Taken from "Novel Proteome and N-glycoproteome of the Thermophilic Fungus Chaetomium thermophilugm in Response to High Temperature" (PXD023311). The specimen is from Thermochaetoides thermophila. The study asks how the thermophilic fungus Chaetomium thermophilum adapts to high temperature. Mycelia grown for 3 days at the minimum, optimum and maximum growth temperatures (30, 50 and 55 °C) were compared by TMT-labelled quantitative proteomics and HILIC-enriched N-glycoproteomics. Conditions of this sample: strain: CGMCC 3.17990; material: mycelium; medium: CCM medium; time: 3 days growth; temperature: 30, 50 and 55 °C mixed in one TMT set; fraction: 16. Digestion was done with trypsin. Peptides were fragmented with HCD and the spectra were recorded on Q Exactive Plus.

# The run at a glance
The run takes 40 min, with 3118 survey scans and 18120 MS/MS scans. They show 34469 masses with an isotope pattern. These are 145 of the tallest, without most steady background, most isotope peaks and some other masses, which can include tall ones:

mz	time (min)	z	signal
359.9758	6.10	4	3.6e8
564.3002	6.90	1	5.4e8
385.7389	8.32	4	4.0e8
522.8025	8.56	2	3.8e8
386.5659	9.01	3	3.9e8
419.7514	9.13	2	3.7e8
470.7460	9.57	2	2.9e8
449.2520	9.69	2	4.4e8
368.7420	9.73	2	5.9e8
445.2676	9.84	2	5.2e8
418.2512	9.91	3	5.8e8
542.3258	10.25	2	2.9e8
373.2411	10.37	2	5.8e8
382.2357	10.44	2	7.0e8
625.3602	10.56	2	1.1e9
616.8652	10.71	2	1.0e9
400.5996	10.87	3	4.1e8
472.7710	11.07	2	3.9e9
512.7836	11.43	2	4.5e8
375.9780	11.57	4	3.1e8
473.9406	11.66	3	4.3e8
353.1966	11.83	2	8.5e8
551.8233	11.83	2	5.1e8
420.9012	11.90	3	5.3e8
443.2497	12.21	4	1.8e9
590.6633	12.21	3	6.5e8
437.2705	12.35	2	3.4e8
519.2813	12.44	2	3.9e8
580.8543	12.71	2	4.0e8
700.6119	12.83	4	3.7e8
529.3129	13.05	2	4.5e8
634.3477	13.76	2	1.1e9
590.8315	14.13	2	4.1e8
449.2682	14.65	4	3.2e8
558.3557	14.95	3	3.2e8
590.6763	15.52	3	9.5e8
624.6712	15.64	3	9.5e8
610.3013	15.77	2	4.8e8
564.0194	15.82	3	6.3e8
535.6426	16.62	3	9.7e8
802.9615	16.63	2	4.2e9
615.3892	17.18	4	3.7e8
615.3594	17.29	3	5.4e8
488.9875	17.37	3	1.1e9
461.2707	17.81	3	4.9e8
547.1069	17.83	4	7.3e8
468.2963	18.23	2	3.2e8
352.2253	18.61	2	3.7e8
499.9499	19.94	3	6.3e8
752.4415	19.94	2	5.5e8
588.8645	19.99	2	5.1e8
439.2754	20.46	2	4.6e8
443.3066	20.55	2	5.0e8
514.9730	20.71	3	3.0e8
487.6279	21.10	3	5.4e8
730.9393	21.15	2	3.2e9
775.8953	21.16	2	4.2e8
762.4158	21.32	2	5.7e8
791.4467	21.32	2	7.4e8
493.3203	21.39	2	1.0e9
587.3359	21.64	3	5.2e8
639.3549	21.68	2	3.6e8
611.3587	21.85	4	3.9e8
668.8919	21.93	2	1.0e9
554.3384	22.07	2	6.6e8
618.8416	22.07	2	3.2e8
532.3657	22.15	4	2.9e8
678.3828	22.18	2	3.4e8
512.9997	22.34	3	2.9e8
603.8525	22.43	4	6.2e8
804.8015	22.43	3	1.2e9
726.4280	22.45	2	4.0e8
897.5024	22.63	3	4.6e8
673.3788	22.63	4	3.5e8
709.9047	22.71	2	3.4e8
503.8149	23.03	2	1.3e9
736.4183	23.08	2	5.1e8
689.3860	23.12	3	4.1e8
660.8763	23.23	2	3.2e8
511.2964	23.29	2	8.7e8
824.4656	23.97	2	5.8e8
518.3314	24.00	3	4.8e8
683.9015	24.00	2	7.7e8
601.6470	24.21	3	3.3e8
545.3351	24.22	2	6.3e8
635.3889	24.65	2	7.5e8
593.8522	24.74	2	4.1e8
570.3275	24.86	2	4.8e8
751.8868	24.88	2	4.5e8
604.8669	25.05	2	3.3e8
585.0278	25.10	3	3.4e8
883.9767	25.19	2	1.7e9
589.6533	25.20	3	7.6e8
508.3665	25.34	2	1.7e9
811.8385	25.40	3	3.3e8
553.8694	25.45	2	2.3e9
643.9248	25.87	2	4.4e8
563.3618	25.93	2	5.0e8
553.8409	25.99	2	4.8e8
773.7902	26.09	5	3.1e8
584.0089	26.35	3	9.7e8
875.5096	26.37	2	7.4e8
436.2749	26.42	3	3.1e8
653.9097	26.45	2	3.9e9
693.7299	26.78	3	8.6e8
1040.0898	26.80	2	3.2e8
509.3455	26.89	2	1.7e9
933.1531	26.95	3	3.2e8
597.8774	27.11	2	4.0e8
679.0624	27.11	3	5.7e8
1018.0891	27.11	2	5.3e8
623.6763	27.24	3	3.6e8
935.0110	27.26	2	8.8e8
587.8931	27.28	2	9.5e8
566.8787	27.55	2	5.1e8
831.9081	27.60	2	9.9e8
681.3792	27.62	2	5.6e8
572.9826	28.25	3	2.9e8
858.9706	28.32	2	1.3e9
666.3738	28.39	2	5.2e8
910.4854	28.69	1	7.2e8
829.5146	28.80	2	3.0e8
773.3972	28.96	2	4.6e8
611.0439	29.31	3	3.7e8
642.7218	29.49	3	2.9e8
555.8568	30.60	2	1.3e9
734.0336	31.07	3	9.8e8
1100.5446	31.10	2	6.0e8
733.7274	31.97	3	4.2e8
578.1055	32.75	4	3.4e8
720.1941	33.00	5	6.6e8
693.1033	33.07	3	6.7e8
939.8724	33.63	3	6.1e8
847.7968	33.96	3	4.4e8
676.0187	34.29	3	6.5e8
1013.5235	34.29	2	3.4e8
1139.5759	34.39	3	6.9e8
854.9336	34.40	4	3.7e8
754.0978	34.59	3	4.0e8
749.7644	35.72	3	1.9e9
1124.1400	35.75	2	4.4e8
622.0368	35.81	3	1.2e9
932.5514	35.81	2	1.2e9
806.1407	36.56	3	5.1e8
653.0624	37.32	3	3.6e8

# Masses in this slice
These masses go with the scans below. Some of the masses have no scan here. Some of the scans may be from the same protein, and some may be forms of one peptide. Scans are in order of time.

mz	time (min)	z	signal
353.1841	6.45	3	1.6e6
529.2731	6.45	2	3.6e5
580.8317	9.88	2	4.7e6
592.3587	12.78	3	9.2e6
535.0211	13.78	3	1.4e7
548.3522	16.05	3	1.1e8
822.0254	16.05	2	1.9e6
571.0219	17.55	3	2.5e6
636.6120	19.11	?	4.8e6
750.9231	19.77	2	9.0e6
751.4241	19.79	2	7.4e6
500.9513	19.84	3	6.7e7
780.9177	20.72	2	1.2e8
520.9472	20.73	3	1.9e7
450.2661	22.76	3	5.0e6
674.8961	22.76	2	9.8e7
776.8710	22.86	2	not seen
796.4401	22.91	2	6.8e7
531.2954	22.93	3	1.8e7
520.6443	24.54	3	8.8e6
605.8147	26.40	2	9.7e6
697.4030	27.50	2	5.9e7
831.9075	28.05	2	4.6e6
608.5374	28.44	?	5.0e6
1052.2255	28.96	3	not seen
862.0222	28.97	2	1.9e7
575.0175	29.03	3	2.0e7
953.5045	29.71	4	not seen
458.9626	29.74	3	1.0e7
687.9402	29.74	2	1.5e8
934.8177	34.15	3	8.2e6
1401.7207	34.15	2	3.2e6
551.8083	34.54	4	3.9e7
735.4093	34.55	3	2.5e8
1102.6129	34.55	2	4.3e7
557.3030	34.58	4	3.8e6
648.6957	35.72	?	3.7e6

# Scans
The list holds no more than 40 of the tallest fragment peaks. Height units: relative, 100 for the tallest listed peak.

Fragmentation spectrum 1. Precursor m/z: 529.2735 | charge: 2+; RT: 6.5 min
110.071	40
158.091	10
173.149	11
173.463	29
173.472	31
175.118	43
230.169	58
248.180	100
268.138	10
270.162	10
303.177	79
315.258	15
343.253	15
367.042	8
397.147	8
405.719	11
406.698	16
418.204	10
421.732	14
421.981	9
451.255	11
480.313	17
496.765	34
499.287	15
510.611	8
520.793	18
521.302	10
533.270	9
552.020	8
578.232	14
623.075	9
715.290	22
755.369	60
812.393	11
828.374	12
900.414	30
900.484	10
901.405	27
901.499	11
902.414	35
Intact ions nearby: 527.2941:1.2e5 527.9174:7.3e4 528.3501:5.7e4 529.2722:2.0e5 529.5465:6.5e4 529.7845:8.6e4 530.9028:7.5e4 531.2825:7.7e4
Peaks accounted for:
175.118: y1
303.177: y3
418.204: y4
578.232: y5
715.290: y6
343.253: b1
480.313: b2
755.369: b4
812.393: b5
406.698: b5++
158.091: y1-NH3
315.258: a1
110.071: H immonium
230.169: cleaved tag
Peptide: [TMT6plex]-LHC[Carbamidomethyl]DGAR
Probability correct: 0.99

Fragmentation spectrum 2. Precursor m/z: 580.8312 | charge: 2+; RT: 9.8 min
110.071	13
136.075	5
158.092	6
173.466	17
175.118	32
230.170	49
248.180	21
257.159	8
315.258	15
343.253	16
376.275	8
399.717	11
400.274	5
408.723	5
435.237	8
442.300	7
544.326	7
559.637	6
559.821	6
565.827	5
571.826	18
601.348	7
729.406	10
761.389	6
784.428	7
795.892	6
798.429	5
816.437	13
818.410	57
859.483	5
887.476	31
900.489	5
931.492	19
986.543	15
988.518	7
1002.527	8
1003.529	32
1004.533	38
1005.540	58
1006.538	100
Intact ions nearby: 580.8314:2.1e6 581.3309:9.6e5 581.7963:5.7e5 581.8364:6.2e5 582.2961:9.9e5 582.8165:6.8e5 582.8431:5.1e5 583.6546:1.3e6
Peaks accounted for:
175.118: y1
761.389: y8
818.410: y9
343.253: b1
400.274: b2
544.326: b4
601.348: b5
729.406: b6
816.437: b7
887.476: b8
986.543: b9
158.092: y1-NH3
257.159: y2-NH3
798.429: b7-H2O
315.258: a1
859.483: a8
571.826: p-H2O++
230.170: cleaved tag
Peptide: [TMT6plex]-IGGSGQSAVR
Probability correct: 0.99

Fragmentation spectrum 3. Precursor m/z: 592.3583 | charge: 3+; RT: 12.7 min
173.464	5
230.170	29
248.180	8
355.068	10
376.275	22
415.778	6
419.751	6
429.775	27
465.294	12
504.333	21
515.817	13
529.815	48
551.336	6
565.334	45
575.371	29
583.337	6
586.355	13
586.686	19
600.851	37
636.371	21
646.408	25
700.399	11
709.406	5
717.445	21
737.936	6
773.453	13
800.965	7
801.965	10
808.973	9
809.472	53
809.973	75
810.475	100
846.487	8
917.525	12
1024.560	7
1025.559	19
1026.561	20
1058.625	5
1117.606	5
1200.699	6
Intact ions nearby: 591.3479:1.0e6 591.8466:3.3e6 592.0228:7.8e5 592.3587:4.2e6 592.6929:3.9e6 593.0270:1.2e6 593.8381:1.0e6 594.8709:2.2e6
Peaks accounted for:
376.275: y1
504.333: y2
575.371: y3
646.408: y4
717.445: y5
846.487: y6
917.525: y7
1117.606: y9
737.936: y10++
429.775: b4++
465.294: b5++
1058.625: b6
529.815: b6++
565.334: b7++
1200.699: b8
600.851: b8++
636.371: b9++
700.399: b10++
586.355: p-H2O+++
586.686: p-NH3+++
230.170: cleaved tag
Peptide: [TMT6plex]-AK[TMT6plex]AEAEAAAQK[TMT6plex]
Probability correct: 0.99

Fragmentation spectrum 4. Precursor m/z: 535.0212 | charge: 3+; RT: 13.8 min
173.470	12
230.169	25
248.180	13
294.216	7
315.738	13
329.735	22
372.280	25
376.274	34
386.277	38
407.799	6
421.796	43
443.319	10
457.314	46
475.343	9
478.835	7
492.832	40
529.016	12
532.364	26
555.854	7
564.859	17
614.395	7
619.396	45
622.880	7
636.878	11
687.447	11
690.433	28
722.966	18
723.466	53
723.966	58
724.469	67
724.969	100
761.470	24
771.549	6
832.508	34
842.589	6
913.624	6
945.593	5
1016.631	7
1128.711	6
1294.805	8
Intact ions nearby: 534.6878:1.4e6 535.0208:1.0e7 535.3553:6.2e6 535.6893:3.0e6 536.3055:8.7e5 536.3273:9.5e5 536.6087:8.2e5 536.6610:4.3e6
Peaks accounted for:
376.274: y1
475.343: y2
532.364: y3
619.396: y4
690.433: y5
761.470: y6
832.508: y7
945.593: y8
1016.631: y9
294.216: b1++
329.735: b2++
771.549: b3
386.277: b3++
842.589: b4
421.796: b4++
913.624: b5
457.314: b5++
492.832: b6++
1128.711: b8
564.859: b8++
614.395: b9++
555.854: b8-H2O++
529.016: p-H2O+++
230.169: cleaved tag
Peptide: [TMT6plex]-K[TMT6plex]AIAAASGVK[TMT6plex]
Probability correct: 0.99

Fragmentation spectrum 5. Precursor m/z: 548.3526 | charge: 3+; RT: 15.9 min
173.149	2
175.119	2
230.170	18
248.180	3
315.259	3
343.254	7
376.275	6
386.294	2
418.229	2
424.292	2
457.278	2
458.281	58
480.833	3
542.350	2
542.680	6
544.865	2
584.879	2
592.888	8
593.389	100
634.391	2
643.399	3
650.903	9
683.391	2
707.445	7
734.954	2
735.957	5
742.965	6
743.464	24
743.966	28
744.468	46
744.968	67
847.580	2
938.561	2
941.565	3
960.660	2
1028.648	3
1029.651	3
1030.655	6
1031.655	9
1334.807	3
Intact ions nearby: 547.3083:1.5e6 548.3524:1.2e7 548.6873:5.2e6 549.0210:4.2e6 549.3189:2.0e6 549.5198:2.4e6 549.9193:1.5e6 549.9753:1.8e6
Peaks accounted for:
376.275: y1
847.580: y3
424.292: y3++
960.660: y4
480.833: y4++
544.865: y5++
593.389: y6++
650.903: y7++
343.254: b1
458.281: b2
683.391: b4
634.391: b7++
584.879: y6-NH3++
315.259: a1
542.350: p-H2O+++
542.680: p-NH3+++
230.170: cleaved tag
Peptide: [TMT6plex]-LDPQLNK[TMT6plex]K[TMT6plex]
Probability correct: 0.99

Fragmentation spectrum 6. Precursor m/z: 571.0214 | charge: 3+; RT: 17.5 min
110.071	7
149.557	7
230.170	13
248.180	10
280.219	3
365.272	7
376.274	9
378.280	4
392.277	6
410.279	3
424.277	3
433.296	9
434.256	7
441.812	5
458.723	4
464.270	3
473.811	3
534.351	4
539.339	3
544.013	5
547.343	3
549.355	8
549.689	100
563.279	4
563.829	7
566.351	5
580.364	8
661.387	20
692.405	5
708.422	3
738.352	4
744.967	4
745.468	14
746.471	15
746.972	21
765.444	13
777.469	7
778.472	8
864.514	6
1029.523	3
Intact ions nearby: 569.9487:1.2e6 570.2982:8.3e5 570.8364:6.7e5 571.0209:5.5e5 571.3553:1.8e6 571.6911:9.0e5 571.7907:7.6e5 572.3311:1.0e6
Peaks accounted for:
376.274: y1
433.296: y2
580.364: y3
708.422: y4
765.444: y5
864.514: y6
424.277: b3++
473.811: b4++
566.351: b6++
549.689: p-CH4SO+++
230.170: cleaved tag
Peptide: [TMT6plex]-K[TMT6plex]M[Oxidation]IVGQFGK[TMT6plex]
Probability correct: 0.99

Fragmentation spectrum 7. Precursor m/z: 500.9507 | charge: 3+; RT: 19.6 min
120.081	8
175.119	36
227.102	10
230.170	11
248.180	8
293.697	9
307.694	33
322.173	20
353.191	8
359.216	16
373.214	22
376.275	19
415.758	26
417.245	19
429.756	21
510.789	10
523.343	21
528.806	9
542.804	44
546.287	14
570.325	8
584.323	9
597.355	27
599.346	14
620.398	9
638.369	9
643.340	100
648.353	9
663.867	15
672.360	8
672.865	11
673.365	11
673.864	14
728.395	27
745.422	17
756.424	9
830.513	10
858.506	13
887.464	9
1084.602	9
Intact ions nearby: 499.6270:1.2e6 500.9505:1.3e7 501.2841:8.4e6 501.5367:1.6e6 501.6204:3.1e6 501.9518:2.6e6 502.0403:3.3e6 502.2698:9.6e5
Peaks accounted for:
175.119: y1
417.245: y3
546.287: y4
643.340: y5
322.173: y5++
756.424: y6
887.464: y7
307.694: b3++
745.422: b4
373.214: b4++
858.506: b5
429.756: b5++
1084.602: b7
542.804: b7++
599.346: b8++
663.867: b9++
597.355: b3-NH3
728.395: b4-NH3
830.513: a5
227.102: internal PE
230.170: cleaved tag
Peptide: [TMT6plex]-RVEMIPELER
Probability correct: 0.99

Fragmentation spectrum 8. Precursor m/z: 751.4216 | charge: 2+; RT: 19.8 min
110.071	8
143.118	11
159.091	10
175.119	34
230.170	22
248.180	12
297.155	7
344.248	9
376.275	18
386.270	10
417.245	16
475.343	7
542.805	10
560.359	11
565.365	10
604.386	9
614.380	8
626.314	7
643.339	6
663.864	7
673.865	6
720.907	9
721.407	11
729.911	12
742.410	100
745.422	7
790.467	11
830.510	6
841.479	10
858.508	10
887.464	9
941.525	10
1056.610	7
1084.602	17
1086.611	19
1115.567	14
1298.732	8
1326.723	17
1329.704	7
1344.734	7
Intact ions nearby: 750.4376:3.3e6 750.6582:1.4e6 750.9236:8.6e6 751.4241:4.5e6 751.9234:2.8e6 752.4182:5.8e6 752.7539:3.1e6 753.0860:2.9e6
Peaks accounted for:
175.119: y1
417.245: y3
643.339: y5
887.464: y7
1115.567: y9
386.270: b1
614.380: b3
745.422: b4
858.508: b5
1084.602: b7
542.805: b7++
1326.723: b9
663.864: b9++
626.314: y5-NH3
841.479: b5-NH3
830.510: a5
1056.610: a7
1298.732: a9
742.410: p-NH3++
230.170: cleaved tag
Peptide: [TMT6plex]-RVEMIPELER selected as M+1
Probability correct: 0.99

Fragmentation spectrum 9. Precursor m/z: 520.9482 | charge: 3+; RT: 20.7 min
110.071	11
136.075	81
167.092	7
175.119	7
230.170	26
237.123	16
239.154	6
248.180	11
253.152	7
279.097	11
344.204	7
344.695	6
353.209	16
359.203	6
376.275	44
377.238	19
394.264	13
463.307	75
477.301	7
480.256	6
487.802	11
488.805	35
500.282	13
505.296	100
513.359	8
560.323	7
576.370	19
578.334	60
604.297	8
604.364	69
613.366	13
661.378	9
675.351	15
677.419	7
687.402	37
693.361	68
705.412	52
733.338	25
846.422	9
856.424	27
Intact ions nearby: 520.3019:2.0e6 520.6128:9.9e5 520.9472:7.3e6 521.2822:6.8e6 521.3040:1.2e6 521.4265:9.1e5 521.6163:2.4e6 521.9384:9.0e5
Peaks accounted for:
376.275: y1
463.307: y2
578.334: y3
693.361: y4
856.424: y5
377.238: b1
505.296: b2
604.364: b3
705.412: b4
560.323: y3-H2O
675.351: y4-H2O
687.402: b4-H2O
477.301: a2
576.370: a3
677.419: a4
279.097: internal YD
136.075: Y immonium
230.170: cleaved tag
Peptide: [TMT6plex]-FQVTYDDSK[TMT6plex]
Probability correct: 0.99

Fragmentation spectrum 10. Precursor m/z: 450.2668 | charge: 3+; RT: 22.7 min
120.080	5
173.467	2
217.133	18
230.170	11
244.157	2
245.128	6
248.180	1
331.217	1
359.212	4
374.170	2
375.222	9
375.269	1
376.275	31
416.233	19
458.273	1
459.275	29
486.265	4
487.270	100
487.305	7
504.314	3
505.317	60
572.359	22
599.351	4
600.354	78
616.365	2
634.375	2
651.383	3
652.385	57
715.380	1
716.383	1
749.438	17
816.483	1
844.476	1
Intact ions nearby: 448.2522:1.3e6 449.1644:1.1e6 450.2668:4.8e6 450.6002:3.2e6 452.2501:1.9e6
Peaks accounted for:
376.275: y1
505.317: y2
652.385: y3
749.438: y4
375.222: y4++
359.212: b1
416.233: b2
487.270: b3
600.354: b4
844.476: b6
487.305: y2-H2O
244.157: y2-H2O++
634.375: y3-H2O
458.273: y6-H2O++
331.217: a1
459.275: a3
572.359: a4
816.483: a6
217.133: internal PF-CO
245.128: internal PF
374.170: internal PFE
120.080: F immonium
230.170: cleaved tag
Peptide: [TMT6plex]-EGALPFEK[TMT6plex]
Probability correct: 0.99

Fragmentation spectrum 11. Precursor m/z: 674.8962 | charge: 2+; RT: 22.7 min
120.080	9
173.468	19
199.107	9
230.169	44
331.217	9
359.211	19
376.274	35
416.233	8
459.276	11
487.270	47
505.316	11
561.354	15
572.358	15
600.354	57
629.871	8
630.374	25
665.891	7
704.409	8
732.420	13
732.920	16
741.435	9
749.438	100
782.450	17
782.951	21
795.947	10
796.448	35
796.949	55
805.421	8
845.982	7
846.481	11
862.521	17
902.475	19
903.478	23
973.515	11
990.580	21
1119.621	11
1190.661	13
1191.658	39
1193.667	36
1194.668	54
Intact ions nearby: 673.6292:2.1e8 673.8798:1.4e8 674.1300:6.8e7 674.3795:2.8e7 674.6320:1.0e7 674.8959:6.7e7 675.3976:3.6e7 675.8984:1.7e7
Same neutral mass as scan 10, in a different charge state and at about the same time. The peaks in common include scan 10's b1, b2, b3, b4, y1, y2 and y4.
Peaks accounted for:
376.274: y1
505.316: y2
749.438: y4
862.521: y5
990.580: y7
359.211: b1
416.233: b2
487.270: b3
600.354: b4
973.515: b7
331.217: a1
459.276: a3
572.358: a4
665.891: p-H2O++
120.080: F immonium
230.169: cleaved tag
Peptide: [TMT6plex]-EGALPFEK[TMT6plex]
Probability correct: 0.99

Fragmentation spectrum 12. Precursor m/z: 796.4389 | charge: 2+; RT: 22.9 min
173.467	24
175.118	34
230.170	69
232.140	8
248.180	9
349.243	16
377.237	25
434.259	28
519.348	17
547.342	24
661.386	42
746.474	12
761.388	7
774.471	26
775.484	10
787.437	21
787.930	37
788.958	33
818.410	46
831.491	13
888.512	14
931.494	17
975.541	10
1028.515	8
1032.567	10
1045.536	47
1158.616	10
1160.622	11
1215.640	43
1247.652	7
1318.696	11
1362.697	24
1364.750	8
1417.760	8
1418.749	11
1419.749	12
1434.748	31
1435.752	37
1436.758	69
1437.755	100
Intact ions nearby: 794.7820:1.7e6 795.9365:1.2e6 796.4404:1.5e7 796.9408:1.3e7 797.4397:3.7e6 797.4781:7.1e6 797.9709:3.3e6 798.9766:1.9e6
Relative to scan 2, the neutral mass is about 431.22 Da heavier. The peaks in common include that scan's y1, y8 and y9. Moved by the same mass: scan 2's b1 to 774.471 (b5 here), b2 to 831.491 (b6 here), b4 to 975.541 (b8 here), b5 to 1032.567 (b9 here), b6 to 1160.622 (b10 here).
Peaks accounted for:
175.118: y1
761.388: y8
818.410: y9
931.494: y10
1045.536: y11
1158.616: y12
1215.640: y13
377.237: b1
434.259: b2
547.342: b3
661.386: b4
774.471: b5
831.491: b6
888.512: b7
975.541: b8
1032.567: b9
1160.622: b10
1247.652: b11
1318.696: b12
1417.760: b13
1028.515: y11-NH3
349.243: a1
519.348: a3
746.474: a5
787.437: p-H2O++
787.930: p-NH3++
230.170: cleaved tag
Peptide: [TMT6plex]-FGINIGGSGQSAVR
Probability correct: 0.99

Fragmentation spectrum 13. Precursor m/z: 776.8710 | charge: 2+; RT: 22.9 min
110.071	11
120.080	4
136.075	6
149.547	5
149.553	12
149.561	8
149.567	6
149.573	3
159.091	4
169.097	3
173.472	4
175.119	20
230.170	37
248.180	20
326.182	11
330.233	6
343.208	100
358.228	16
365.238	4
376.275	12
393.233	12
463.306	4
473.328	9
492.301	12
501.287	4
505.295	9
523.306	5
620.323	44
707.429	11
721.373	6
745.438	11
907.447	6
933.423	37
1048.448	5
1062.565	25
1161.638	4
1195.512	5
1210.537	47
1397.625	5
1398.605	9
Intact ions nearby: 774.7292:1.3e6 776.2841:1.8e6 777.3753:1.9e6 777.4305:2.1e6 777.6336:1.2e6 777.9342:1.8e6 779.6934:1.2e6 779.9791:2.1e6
Peaks accounted for:
175.119: y1
343.208: y3
933.423: y8
1048.448: y9
1195.512: y10
358.228: b1
505.295: b2
620.323: b3
721.373: b4
907.447: b5
1210.537: b8
326.182: y3-NH3
330.233: a1
169.097: internal PA
120.080: F immonium
159.091: W immonium
230.170: cleaved tag
Peptide: [TMT6plex]-QFN[Deamidated]TWMGDPAR
Probability correct: 0.99

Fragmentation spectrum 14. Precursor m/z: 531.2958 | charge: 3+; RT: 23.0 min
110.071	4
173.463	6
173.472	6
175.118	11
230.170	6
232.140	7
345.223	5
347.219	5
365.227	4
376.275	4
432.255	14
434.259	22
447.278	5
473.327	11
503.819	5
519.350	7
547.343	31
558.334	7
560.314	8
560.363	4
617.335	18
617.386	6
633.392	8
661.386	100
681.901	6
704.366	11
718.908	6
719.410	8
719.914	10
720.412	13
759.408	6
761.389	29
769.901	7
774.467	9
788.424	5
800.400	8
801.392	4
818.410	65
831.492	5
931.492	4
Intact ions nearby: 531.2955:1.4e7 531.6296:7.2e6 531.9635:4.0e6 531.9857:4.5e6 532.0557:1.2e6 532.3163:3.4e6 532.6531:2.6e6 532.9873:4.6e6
The same neutral mass as scan 12, in a different charge state and at about the same time. The peaks in common include scan 12's b3, b4, b5, b6, y1, y8, y9 and y10.
Peaks accounted for:
175.118: y1
345.223: y3
432.255: y4
560.314: y5
617.335: y6
704.366: y7
761.389: y8
818.410: y9
931.492: y10
434.259: b2
547.343: b3
661.386: b4
774.467: b5
831.492: b6
800.400: y9-H2O
519.350: a3
633.392: a4
230.170: cleaved tag
Peptide: [TMT6plex]-FGINIGGSGQSAVR
Probability correct: 0.99

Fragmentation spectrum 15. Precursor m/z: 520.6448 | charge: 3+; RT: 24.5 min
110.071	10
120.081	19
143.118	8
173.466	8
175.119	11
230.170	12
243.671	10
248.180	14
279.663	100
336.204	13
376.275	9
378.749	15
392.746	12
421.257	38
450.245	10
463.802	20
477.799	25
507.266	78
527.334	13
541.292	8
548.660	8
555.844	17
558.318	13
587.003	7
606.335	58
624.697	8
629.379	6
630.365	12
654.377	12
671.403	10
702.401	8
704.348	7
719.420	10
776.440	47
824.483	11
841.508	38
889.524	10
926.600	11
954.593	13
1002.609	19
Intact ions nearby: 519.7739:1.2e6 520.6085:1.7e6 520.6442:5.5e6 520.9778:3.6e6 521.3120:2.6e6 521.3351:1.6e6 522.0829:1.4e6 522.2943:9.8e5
Peaks accounted for:
175.119: y1
450.245: y4
507.266: y5
606.335: y6
719.420: y7
776.440: y8
889.524: y9
1002.609: y10
558.318: b3
279.663: b3++
671.403: b4
336.204: b4++
392.746: b5++
841.508: b6
421.257: b6++
954.593: b7
477.799: b7++
527.334: b8++
555.844: b9++
629.379: b10++
541.292: b3-NH3
654.377: b4-NH3
824.483: b6-NH3
926.600: a7
120.081: F immonium
230.170: cleaved tag
Peptide: [TMT6plex]-RGDIIGIVGFAGR
Probability correct: 0.99

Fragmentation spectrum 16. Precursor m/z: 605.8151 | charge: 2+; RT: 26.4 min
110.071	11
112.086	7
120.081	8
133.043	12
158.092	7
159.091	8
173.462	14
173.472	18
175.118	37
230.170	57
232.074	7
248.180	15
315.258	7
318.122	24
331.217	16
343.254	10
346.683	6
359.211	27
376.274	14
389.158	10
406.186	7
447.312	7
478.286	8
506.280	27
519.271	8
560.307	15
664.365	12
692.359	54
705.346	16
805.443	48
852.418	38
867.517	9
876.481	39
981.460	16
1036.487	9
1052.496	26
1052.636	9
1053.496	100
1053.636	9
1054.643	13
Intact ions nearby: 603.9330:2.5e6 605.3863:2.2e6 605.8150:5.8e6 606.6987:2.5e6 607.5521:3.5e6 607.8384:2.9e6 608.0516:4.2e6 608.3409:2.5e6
Peaks accounted for:
175.118: y1
406.186: y3
519.271: y4
705.346: y5
852.418: y6
359.211: b1
506.280: b2
692.359: b3
805.443: b4
876.481: b5
158.092: y1-NH3
318.122: y2-NH3
389.158: y3-NH3
331.217: a1
478.286: a2
664.365: a3
232.074: internal AC[Carbamidomethyl]
112.086: R-NH3 immonium
120.081: F immonium
133.043: C(cam) immonium
159.091: W immonium
230.170: cleaved tag
Peptide: [TMT6plex]-EFWLAC[Carbamidomethyl]R
Probability correct: 0.99

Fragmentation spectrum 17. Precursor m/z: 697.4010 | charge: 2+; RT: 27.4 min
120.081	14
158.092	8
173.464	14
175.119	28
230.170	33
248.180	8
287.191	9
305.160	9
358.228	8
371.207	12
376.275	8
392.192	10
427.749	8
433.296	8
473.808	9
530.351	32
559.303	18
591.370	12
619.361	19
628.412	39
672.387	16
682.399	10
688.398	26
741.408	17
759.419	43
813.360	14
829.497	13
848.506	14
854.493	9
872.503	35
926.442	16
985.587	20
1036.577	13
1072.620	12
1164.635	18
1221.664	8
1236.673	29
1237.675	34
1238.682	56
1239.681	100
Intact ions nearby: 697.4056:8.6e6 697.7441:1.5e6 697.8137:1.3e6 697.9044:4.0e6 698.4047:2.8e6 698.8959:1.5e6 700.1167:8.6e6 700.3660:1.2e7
Peaks accounted for:
175.119: y1
1036.577: y9
287.191: b1
358.228: b2
559.303: b4
672.387: b5
759.419: b6
872.503: b7
985.587: b8
1072.620: b9
158.092: y1-NH3
305.160: y2-NH3
392.192: y3-NH3
741.408: b6-H2O
854.493: b7-H2O
688.398: p-H2O++
120.081: F immonium
230.170: cleaved tag
Peptide: [TMT6plex]-GASNLSILSFR
Probability correct: 0.99

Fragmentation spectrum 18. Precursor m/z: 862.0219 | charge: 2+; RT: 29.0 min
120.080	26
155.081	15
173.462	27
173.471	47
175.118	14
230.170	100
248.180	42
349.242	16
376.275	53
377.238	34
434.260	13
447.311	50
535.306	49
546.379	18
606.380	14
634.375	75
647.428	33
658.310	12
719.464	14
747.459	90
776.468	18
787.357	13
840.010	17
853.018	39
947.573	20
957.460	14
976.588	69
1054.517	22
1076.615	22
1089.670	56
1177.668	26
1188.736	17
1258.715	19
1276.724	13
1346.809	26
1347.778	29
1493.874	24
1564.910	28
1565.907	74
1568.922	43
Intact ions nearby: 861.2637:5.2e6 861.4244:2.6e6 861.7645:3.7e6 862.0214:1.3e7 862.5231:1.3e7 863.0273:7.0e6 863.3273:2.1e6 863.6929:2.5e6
Peaks accounted for:
376.275: y1
447.311: y2
546.379: y3
647.428: y4
776.468: y5
976.588: y7
1089.670: y8
1188.736: y9
1346.809: y11
377.238: b1
434.260: b2
535.306: b3
634.375: b4
747.459: b5
947.573: b7
1076.615: b8
1177.668: b9
1276.724: b10
1347.778: b11
1258.715: b10-H2O
349.242: a1
606.380: a4
719.464: a5
853.018: p-H2O++
120.080: F immonium
230.170: cleaved tag
Peptide: [TMT6plex]-FGTVIISETVAK[TMT6plex]
Probability correct: 0.99

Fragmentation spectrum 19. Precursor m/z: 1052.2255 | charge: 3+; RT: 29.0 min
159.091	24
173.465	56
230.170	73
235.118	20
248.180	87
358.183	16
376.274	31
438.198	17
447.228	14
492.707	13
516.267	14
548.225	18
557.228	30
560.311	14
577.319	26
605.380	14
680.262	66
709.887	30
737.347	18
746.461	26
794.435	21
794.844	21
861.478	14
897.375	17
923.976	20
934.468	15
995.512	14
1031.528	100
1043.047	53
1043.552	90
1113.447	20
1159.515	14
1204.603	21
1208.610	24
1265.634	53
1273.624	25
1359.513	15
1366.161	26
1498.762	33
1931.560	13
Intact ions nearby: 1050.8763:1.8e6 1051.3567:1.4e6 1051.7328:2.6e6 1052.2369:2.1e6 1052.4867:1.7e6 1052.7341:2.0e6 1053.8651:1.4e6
Peaks accounted for:
376.274: y1
746.461: y4
861.478: y5
709.887: b8++
923.976: b12++
230.170: cleaved tag
Peptide: [TMT6plex]-TVDDC[Carbamidomethyl]LQK[TMT6plex]PAMEAAGFVDLQEK[TMT6plex] selected as M+2
Probability correct: 0.60
Competing matches: something unlisted (0.40)

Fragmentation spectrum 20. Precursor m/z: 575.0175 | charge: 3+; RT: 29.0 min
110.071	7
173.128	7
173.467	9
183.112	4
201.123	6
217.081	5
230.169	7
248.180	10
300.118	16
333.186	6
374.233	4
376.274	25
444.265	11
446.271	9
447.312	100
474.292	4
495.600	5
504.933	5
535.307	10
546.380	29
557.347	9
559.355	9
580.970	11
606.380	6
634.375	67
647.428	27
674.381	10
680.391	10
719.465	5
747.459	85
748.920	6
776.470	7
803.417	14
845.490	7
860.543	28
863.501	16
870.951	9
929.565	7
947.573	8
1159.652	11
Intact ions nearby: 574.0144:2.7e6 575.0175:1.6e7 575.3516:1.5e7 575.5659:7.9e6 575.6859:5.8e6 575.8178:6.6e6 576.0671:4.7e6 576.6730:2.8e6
Same neutral mass as scan 18, in a different charge state and at about the same time. The peaks in common include that scan's b4, b5, b7, y1, y2, y3, y4 and y5.
Peaks accounted for:
376.274: y1
447.312: y2
546.380: y3
647.428: y4
776.470: y5
863.501: y6
535.307: b3
634.375: b4
747.459: b5
860.543: b6
947.573: b7
845.490: y6-H2O
929.565: b7-H2O
1159.652: b9-H2O
606.380: a4
719.465: a5
173.128: internal TV-CO
183.112: internal TV-H2O
201.123: internal TV
217.081: internal SE
230.169: cleaved tag
Peptide: [TMT6plex]-FGTVIISETVAK[TMT6plex]
Probability correct: 0.99

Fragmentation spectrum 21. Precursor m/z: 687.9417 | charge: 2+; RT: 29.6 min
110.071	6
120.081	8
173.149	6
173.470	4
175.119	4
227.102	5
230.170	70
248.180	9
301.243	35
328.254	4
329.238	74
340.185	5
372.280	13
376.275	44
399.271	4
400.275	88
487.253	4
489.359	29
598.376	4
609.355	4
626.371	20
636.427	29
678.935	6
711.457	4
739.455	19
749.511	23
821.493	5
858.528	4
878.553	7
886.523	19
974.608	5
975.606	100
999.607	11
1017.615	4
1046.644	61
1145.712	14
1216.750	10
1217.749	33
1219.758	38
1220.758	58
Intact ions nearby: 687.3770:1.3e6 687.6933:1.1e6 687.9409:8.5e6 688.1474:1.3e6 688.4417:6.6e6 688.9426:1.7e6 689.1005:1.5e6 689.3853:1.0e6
Peaks accounted for:
376.275: y1
489.359: y2
636.427: y3
749.511: y4
878.553: y5
975.606: y6
1046.644: y7
329.238: b1
400.275: b2
626.371: b4
739.455: b5
886.523: b6
999.607: b7
301.243: a1
372.280: a2
598.376: a4
711.457: a5
858.528: a6
678.935: p-H2O++
227.102: internal PE
340.185: internal PEL
487.253: internal PELF
120.081: F immonium
230.170: cleaved tag
Peptide: [TMT6plex]-VAPELFLK[TMT6plex]
Probability correct: 0.99

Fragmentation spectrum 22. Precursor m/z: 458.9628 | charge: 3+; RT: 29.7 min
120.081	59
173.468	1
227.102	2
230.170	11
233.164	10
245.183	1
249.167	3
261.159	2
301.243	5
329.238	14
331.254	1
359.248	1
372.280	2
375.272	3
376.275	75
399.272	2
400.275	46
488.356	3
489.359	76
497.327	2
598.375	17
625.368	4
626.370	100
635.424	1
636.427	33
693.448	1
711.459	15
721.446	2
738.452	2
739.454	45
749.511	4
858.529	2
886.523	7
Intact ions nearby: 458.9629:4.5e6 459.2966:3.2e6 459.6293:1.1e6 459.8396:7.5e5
The same neutral mass as scan 21, in a different charge state and at about the same time. The peaks in common include scan 21's b2, b4, b5, b6, y1, y2, y3 and y4.
Peaks accounted for:
376.275: y1
489.359: y2
245.183: y2++
636.427: y3
749.511: y4
329.238: b1
400.275: b2
497.327: b3
626.370: b4
739.454: b5
886.523: b6
359.248: y1-NH3
721.446: b5-H2O
301.243: a1
372.280: a2
598.375: a4
711.459: a5
858.529: a6
227.102: internal PE
233.164: internal LF-CO
261.159: internal LF
120.081: F immonium
230.170: cleaved tag
Peptide: [TMT6plex]-VAPELFLK[TMT6plex]
Probability correct: 0.99

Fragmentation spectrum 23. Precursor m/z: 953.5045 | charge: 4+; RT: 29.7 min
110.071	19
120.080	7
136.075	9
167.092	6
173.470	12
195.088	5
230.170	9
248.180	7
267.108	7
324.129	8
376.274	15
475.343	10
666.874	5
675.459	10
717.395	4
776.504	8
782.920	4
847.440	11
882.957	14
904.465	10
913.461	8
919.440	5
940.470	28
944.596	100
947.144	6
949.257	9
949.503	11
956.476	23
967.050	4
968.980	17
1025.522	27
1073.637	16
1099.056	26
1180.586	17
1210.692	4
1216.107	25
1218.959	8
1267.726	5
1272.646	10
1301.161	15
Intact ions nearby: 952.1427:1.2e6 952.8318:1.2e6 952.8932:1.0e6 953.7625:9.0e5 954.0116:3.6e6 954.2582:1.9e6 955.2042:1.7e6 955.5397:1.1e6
Peaks accounted for:
376.274: y1
475.343: y2
675.459: y4
776.504: y5
944.596: y7
1073.637: y8
1210.692: y9
1267.726: y10
717.395: b5
666.874: b8++
782.920: b10++
847.440: b11++
882.957: b12++
940.470: b13++
968.980: b14++
1025.522: b15++
1099.056: b16++
1180.586: b17++
1216.107: b18++
1272.646: b19++
1301.161: b20++
913.461: b21+++
956.476: b22+++
949.257: p-NH3++++
167.092: internal GH-CO
195.088: internal GH
267.108: internal HE
324.129: internal GHE
110.071: H immonium
120.080: F immonium
136.075: Y immonium
230.170: cleaved tag
949.503: p-NH3++++ 13C
Peptide: [TMT6plex]-DTLTGK[TMT6plex]EETMEAN[Deamidated]GLFYAIGHEPATSLVK[TMT6plex]
Probability correct: 0.98

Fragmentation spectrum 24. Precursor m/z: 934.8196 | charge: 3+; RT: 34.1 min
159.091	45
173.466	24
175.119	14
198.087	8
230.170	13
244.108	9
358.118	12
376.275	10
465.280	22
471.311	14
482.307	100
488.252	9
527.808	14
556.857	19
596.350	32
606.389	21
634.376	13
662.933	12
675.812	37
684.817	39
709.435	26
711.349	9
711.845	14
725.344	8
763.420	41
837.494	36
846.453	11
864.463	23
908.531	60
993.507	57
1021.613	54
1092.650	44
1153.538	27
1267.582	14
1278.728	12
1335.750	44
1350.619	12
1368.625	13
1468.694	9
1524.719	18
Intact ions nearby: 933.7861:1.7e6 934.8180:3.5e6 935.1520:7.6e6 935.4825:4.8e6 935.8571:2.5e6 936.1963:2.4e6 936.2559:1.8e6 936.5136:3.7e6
Peaks accounted for:
175.119: y1
482.307: y4
596.350: y5
709.435: y6
837.494: y7
908.531: y8
1021.613: y9
1092.650: y10
1278.728: y11
1335.750: y12
471.311: b2
634.376: b3
763.420: b4
864.463: b5
993.507: b6
1153.538: b7
1267.582: b8
1368.625: b9
1524.719: b11
465.280: y4-NH3
846.453: b5-H2O
1350.619: b9-H2O
244.108: internal GW
159.091: W immonium
230.170: cleaved tag
Peptide: [TMT6plex]-LQYETEC[Carbamidomethyl]NTVGWALAQLNPPLR
Probability correct: 0.99

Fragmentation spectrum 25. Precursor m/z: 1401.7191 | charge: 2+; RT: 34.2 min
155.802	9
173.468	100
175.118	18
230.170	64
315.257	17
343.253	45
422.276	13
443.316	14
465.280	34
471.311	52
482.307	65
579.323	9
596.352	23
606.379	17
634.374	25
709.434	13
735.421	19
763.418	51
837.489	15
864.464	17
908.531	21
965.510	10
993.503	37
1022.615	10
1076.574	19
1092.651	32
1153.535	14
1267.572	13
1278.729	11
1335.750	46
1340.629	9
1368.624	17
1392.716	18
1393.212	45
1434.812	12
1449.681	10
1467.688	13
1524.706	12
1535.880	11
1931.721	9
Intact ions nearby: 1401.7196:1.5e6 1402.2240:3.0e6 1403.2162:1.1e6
Same neutral mass as scan 24, in a different charge state and at about the same time. Recurring here: scan 24's y4, y5, y6, y7, y8, y10, y11 and y12.
Peaks accounted for:
175.118: y1
482.307: y4
596.352: y5
709.434: y6
837.489: y7
908.531: y8
1092.651: y10
1278.729: y11
1335.750: y12
1434.812: y13
1535.880: y14
343.253: b1
471.311: b2
634.374: b3
763.418: b4
864.464: b5
993.503: b6
1153.535: b7
1267.572: b8
1368.624: b9
1467.688: b10
1524.706: b11
465.280: y4-NH3
579.323: y5-NH3
1449.681: b10-H2O
315.257: a1
443.316: a2
606.379: a3
735.421: a4
965.510: a6
1340.629: a9
1392.716: p-H2O++
1393.212: p-NH3++
230.170: cleaved tag
Peptide: [TMT6plex]-LQYETEC[Carbamidomethyl]NTVGWALAQLNPPLR
Probability correct: 0.99

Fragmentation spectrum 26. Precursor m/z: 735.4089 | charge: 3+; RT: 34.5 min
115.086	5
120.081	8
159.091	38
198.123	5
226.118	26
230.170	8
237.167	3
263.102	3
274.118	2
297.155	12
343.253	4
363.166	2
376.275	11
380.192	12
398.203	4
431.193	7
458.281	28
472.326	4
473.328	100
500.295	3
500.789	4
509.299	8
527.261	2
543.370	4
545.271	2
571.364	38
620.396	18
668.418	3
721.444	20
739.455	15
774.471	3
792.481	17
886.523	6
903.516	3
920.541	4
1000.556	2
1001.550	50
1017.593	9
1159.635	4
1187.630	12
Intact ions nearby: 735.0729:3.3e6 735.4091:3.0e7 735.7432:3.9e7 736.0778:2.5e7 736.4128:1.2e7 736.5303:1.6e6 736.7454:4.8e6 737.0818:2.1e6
Peaks accounted for:
376.275: y1
473.328: y2
237.167: y2++
620.396: y3
721.444: y4
792.481: y5
920.541: y6
1017.593: y7
509.299: y7++
343.253: b1
458.281: b2
571.364: b3
668.418: b4
739.455: b5
886.523: b6
1001.550: b7
1187.630: b8
774.471: y5-H2O
903.516: y6-NH3
500.295: y7-H2O++
500.789: y7-NH3++
543.370: a3
1159.635: a8
198.123: internal PQ-CO
226.118: internal PQ
263.102: internal FD
297.155: internal PQA
398.203: internal PQAT
431.193: internal PAFD
545.271: internal PQATF
120.081: F immonium
159.091: W immonium
230.170: cleaved tag
Peptide: [TMT6plex]-IDIPAFDWPQATFPK[TMT6plex]
Probability correct: 0.99

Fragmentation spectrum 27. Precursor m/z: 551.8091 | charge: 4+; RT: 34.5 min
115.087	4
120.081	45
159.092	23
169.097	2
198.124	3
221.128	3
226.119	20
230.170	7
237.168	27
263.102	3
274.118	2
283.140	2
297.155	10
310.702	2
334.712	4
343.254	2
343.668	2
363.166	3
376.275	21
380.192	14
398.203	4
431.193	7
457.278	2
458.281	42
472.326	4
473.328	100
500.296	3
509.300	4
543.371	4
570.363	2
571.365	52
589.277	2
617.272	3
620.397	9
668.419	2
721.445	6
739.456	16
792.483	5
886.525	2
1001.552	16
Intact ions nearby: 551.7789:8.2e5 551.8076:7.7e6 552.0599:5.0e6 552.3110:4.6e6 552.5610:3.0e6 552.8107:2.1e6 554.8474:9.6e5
Same neutral mass as scan 26, in a different charge state and at about the same time. Recurring here: scan 26's b7, y1, y2, y2++, y3, y4, y5 and y7++.
Peaks accounted for:
376.275: y1
473.328: y2
237.168: y2++
620.397: y3
310.702: y3++
721.445: y4
792.483: y5
509.300: y7++
343.254: b1
458.281: b2
571.365: b3
668.419: b4
739.456: b5
886.525: b6
1001.552: b7
500.296: y7-H2O++
543.371: a3
169.097: internal PA
198.124: internal PQ-CO
226.119: internal PQ
263.102: internal FD
297.155: internal PQA
398.203: internal PQAT
431.193: internal PAFD
617.272: internal PAFDW
120.081: F immonium
159.092: W immonium
230.170: cleaved tag
Peptide: [TMT6plex]-IDIPAFDWPQATFPK[TMT6plex]
Probability correct: 0.99

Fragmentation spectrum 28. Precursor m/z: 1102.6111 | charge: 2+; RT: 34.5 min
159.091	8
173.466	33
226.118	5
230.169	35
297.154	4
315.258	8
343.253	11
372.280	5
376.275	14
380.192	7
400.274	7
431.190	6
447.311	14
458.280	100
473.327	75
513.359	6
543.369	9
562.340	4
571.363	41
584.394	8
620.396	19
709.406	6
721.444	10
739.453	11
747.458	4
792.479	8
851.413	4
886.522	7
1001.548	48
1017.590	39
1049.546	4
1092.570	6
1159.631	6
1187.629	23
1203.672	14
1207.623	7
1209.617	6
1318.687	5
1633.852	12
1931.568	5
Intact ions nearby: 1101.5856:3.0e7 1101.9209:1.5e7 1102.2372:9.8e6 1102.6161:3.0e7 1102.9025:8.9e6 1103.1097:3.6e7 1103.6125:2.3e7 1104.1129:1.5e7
The same neutral mass as scan 27, at another charge and at about the same time. Shared peaks include scan 27's b5, b6, b7, y1, y2, y3, y4 and y5.
Peaks accounted for:
376.275: y1
473.327: y2
620.396: y3
721.444: y4
792.479: y5
1017.590: y7
1203.672: y8
1318.687: y9
1633.852: y12
343.253: b1
458.280: b2
571.363: b3
739.453: b5
886.522: b6
1001.548: b7
1187.629: b8
315.258: a1
543.369: a3
1159.631: a8
226.118: internal PQ
297.154: internal PQA
431.190: internal PAFD
159.091: W immonium
230.169: cleaved tag
Peptide: [TMT6plex]-IDIPAFDWPQATFPK[TMT6plex]
Probability correct: 0.99

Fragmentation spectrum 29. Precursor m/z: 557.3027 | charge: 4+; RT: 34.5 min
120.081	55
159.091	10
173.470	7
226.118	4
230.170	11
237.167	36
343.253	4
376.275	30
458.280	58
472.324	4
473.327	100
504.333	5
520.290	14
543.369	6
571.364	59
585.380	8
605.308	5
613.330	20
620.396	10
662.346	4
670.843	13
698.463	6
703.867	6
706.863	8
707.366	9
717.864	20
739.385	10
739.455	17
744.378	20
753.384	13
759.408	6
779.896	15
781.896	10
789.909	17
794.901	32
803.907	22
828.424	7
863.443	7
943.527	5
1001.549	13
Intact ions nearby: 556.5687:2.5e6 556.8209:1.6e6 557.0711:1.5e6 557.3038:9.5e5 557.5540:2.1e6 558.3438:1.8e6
Peaks accounted for: no ion series assigned
Peptide: unidentified

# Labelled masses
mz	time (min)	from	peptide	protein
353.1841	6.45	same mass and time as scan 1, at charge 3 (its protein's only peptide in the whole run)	[TMT6plex]-LHC[Carbamidomethyl]DGAR	Threonine aldolase-like protein (G0SCA9) (rests on one peptide)
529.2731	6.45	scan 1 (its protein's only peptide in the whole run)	[TMT6plex]-LHC[Carbamidomethyl]DGAR	Threonine aldolase-like protein (G0SCA9) (rests on one peptide)
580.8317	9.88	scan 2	[TMT6plex]-IGGSGQSAVR	4-aminobutyrate aminotransferase (G0S677)
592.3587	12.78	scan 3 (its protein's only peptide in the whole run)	[TMT6plex]-AK[TMT6plex]AEAEAAAQK[TMT6plex]	HCR1 (rests on one peptide)
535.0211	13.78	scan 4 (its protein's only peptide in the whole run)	[TMT6plex]-K[TMT6plex]AIAAASGVK[TMT6plex]	very-long-chain enoyl-CoA reductase (G0RZ65) (rests on one peptide)
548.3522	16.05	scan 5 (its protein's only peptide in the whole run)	[TMT6plex]-LDPQLNK[TMT6plex]K[TMT6plex]	Putative 60S ribosomal protein (G0SD68) (rests on one peptide)
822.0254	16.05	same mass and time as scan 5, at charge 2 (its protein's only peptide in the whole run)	[TMT6plex]-LDPQLNK[TMT6plex]K[TMT6plex]	Putative 60S ribosomal protein (G0SD68) (rests on one peptide)
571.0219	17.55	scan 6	[TMT6plex]-K[TMT6plex]M[Oxidation]IVGQFGK[TMT6plex]	Probable lysine--tRNA ligase, cytoplasmic (G0S934)
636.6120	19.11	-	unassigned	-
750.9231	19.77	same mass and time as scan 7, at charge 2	[TMT6plex]-RVEMIPELER	Probable lysine--tRNA ligase, cytoplasmic (G0S934)
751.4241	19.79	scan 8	[TMT6plex]-RVEMIPELER selected as M+1	Probable lysine--tRNA ligase, cytoplasmic (G0S934)
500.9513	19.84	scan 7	[TMT6plex]-RVEMIPELER	Probable lysine--tRNA ligase, cytoplasmic (G0S934)
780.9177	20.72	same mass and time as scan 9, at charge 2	[TMT6plex]-FQVTYDDSK[TMT6plex]	Probable lysine--tRNA ligase, cytoplasmic (G0S934)
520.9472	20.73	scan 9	[TMT6plex]-FQVTYDDSK[TMT6plex]	Probable lysine--tRNA ligase, cytoplasmic (G0S934)
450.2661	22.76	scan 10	[TMT6plex]-EGALPFEK[TMT6plex]	Probable lysine--tRNA ligase, cytoplasmic (G0S934)
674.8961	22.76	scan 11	[TMT6plex]-EGALPFEK[TMT6plex]	Probable lysine--tRNA ligase, cytoplasmic (G0S934)
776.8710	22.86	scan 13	[TMT6plex]-QFN[Deamidated]TWMGDPAR	4-aminobutyrate aminotransferase (G0S677)
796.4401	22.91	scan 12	[TMT6plex]-FGINIGGSGQSAVR	4-aminobutyrate aminotransferase (G0S677)
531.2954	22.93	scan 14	[TMT6plex]-FGINIGGSGQSAVR	4-aminobutyrate aminotransferase (G0S677)
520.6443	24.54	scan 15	[TMT6plex]-RGDIIGIVGFAGR	Probable lysine--tRNA ligase, cytoplasmic (G0S934)
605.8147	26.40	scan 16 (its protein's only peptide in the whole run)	[TMT6plex]-EFWLAC[Carbamidomethyl]R	Importin N-terminal domain-containing protein (G0S4E1) (rests on one peptide)
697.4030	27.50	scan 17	[TMT6plex]-GASNLSILSFR	4-aminobutyrate aminotransferase (G0S677)
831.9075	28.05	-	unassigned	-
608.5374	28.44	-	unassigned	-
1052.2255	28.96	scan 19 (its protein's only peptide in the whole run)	[TMT6plex]-TVDDC[Carbamidomethyl]LQK[TMT6plex]PAMEAAGFVDLQEK[TMT6plex] selected as M+2 (uncertain)	Methyltransferase-like protein (G0RXX0), if the peptide is right (rests on one peptide)
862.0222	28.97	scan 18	[TMT6plex]-FGTVIISETVAK[TMT6plex]	thioredoxin-disulfide reductase (NADPH) (G0SD78)
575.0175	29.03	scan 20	[TMT6plex]-FGTVIISETVAK[TMT6plex]	thioredoxin-disulfide reductase (NADPH) (G0SD78)
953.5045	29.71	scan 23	[TMT6plex]-DTLTGK[TMT6plex]EETMEAN[Deamidated]GLFYAIGHEPATSLVK[TMT6plex]	thioredoxin-disulfide reductase (NADPH) (G0SD78)
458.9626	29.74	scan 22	[TMT6plex]-VAPELFLK[TMT6plex]	Probable lysine--tRNA ligase, cytoplasmic (G0S934)
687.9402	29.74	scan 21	[TMT6plex]-VAPELFLK[TMT6plex]	Probable lysine--tRNA ligase, cytoplasmic (G0S934)
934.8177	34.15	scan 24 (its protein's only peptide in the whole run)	[TMT6plex]-LQYETEC[Carbamidomethyl]NTVGWALAQLNPPLR	DUF8032 domain-containing protein (G0S1L0) (rests on one peptide)
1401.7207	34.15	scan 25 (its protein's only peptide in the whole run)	[TMT6plex]-LQYETEC[Carbamidomethyl]NTVGWALAQLNPPLR	DUF8032 domain-containing protein (G0S1L0) (rests on one peptide)
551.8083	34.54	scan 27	[TMT6plex]-IDIPAFDWPQATFPK[TMT6plex]	4-aminobutyrate aminotransferase (G0S677)
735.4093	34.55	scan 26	[TMT6plex]-IDIPAFDWPQATFPK[TMT6plex]	4-aminobutyrate aminotransferase (G0S677)
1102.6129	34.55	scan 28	[TMT6plex]-IDIPAFDWPQATFPK[TMT6plex]	4-aminobutyrate aminotransferase (G0S677)
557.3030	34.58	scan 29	unassigned	-
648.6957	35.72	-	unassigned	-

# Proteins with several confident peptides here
- Scans 2, 12, 13, 14, 17, 26, 27 and 28: 5 peptides of 4-aminobutyrate aminotransferase (CTHT_0025770, G0S677, Chaetomium thermophilum). These scans cover residues 214-224, 246-260, 386-396 and 467-480 of its 506 residues.
- Scans 6, 7, 8, 9, 10, 11, 15, 21 and 22: 6 peptides of Probable lysine--tRNA ligase, cytoplasmic (CTHT_0044380, G0S934, Chaetomium thermophilum). These scans cover residues 113-121, 174-181, 188-200, 317-333 and 410-419 of its 656 residues.
- Scans 18, 20 and 23: 2 peptides of thioredoxin-disulfide reductase (NADPH) (CTHT_0059240, G0SD78, Chaetomium thermophilum). These scans cover residues 440-451 and 592-620 of its 694 residues.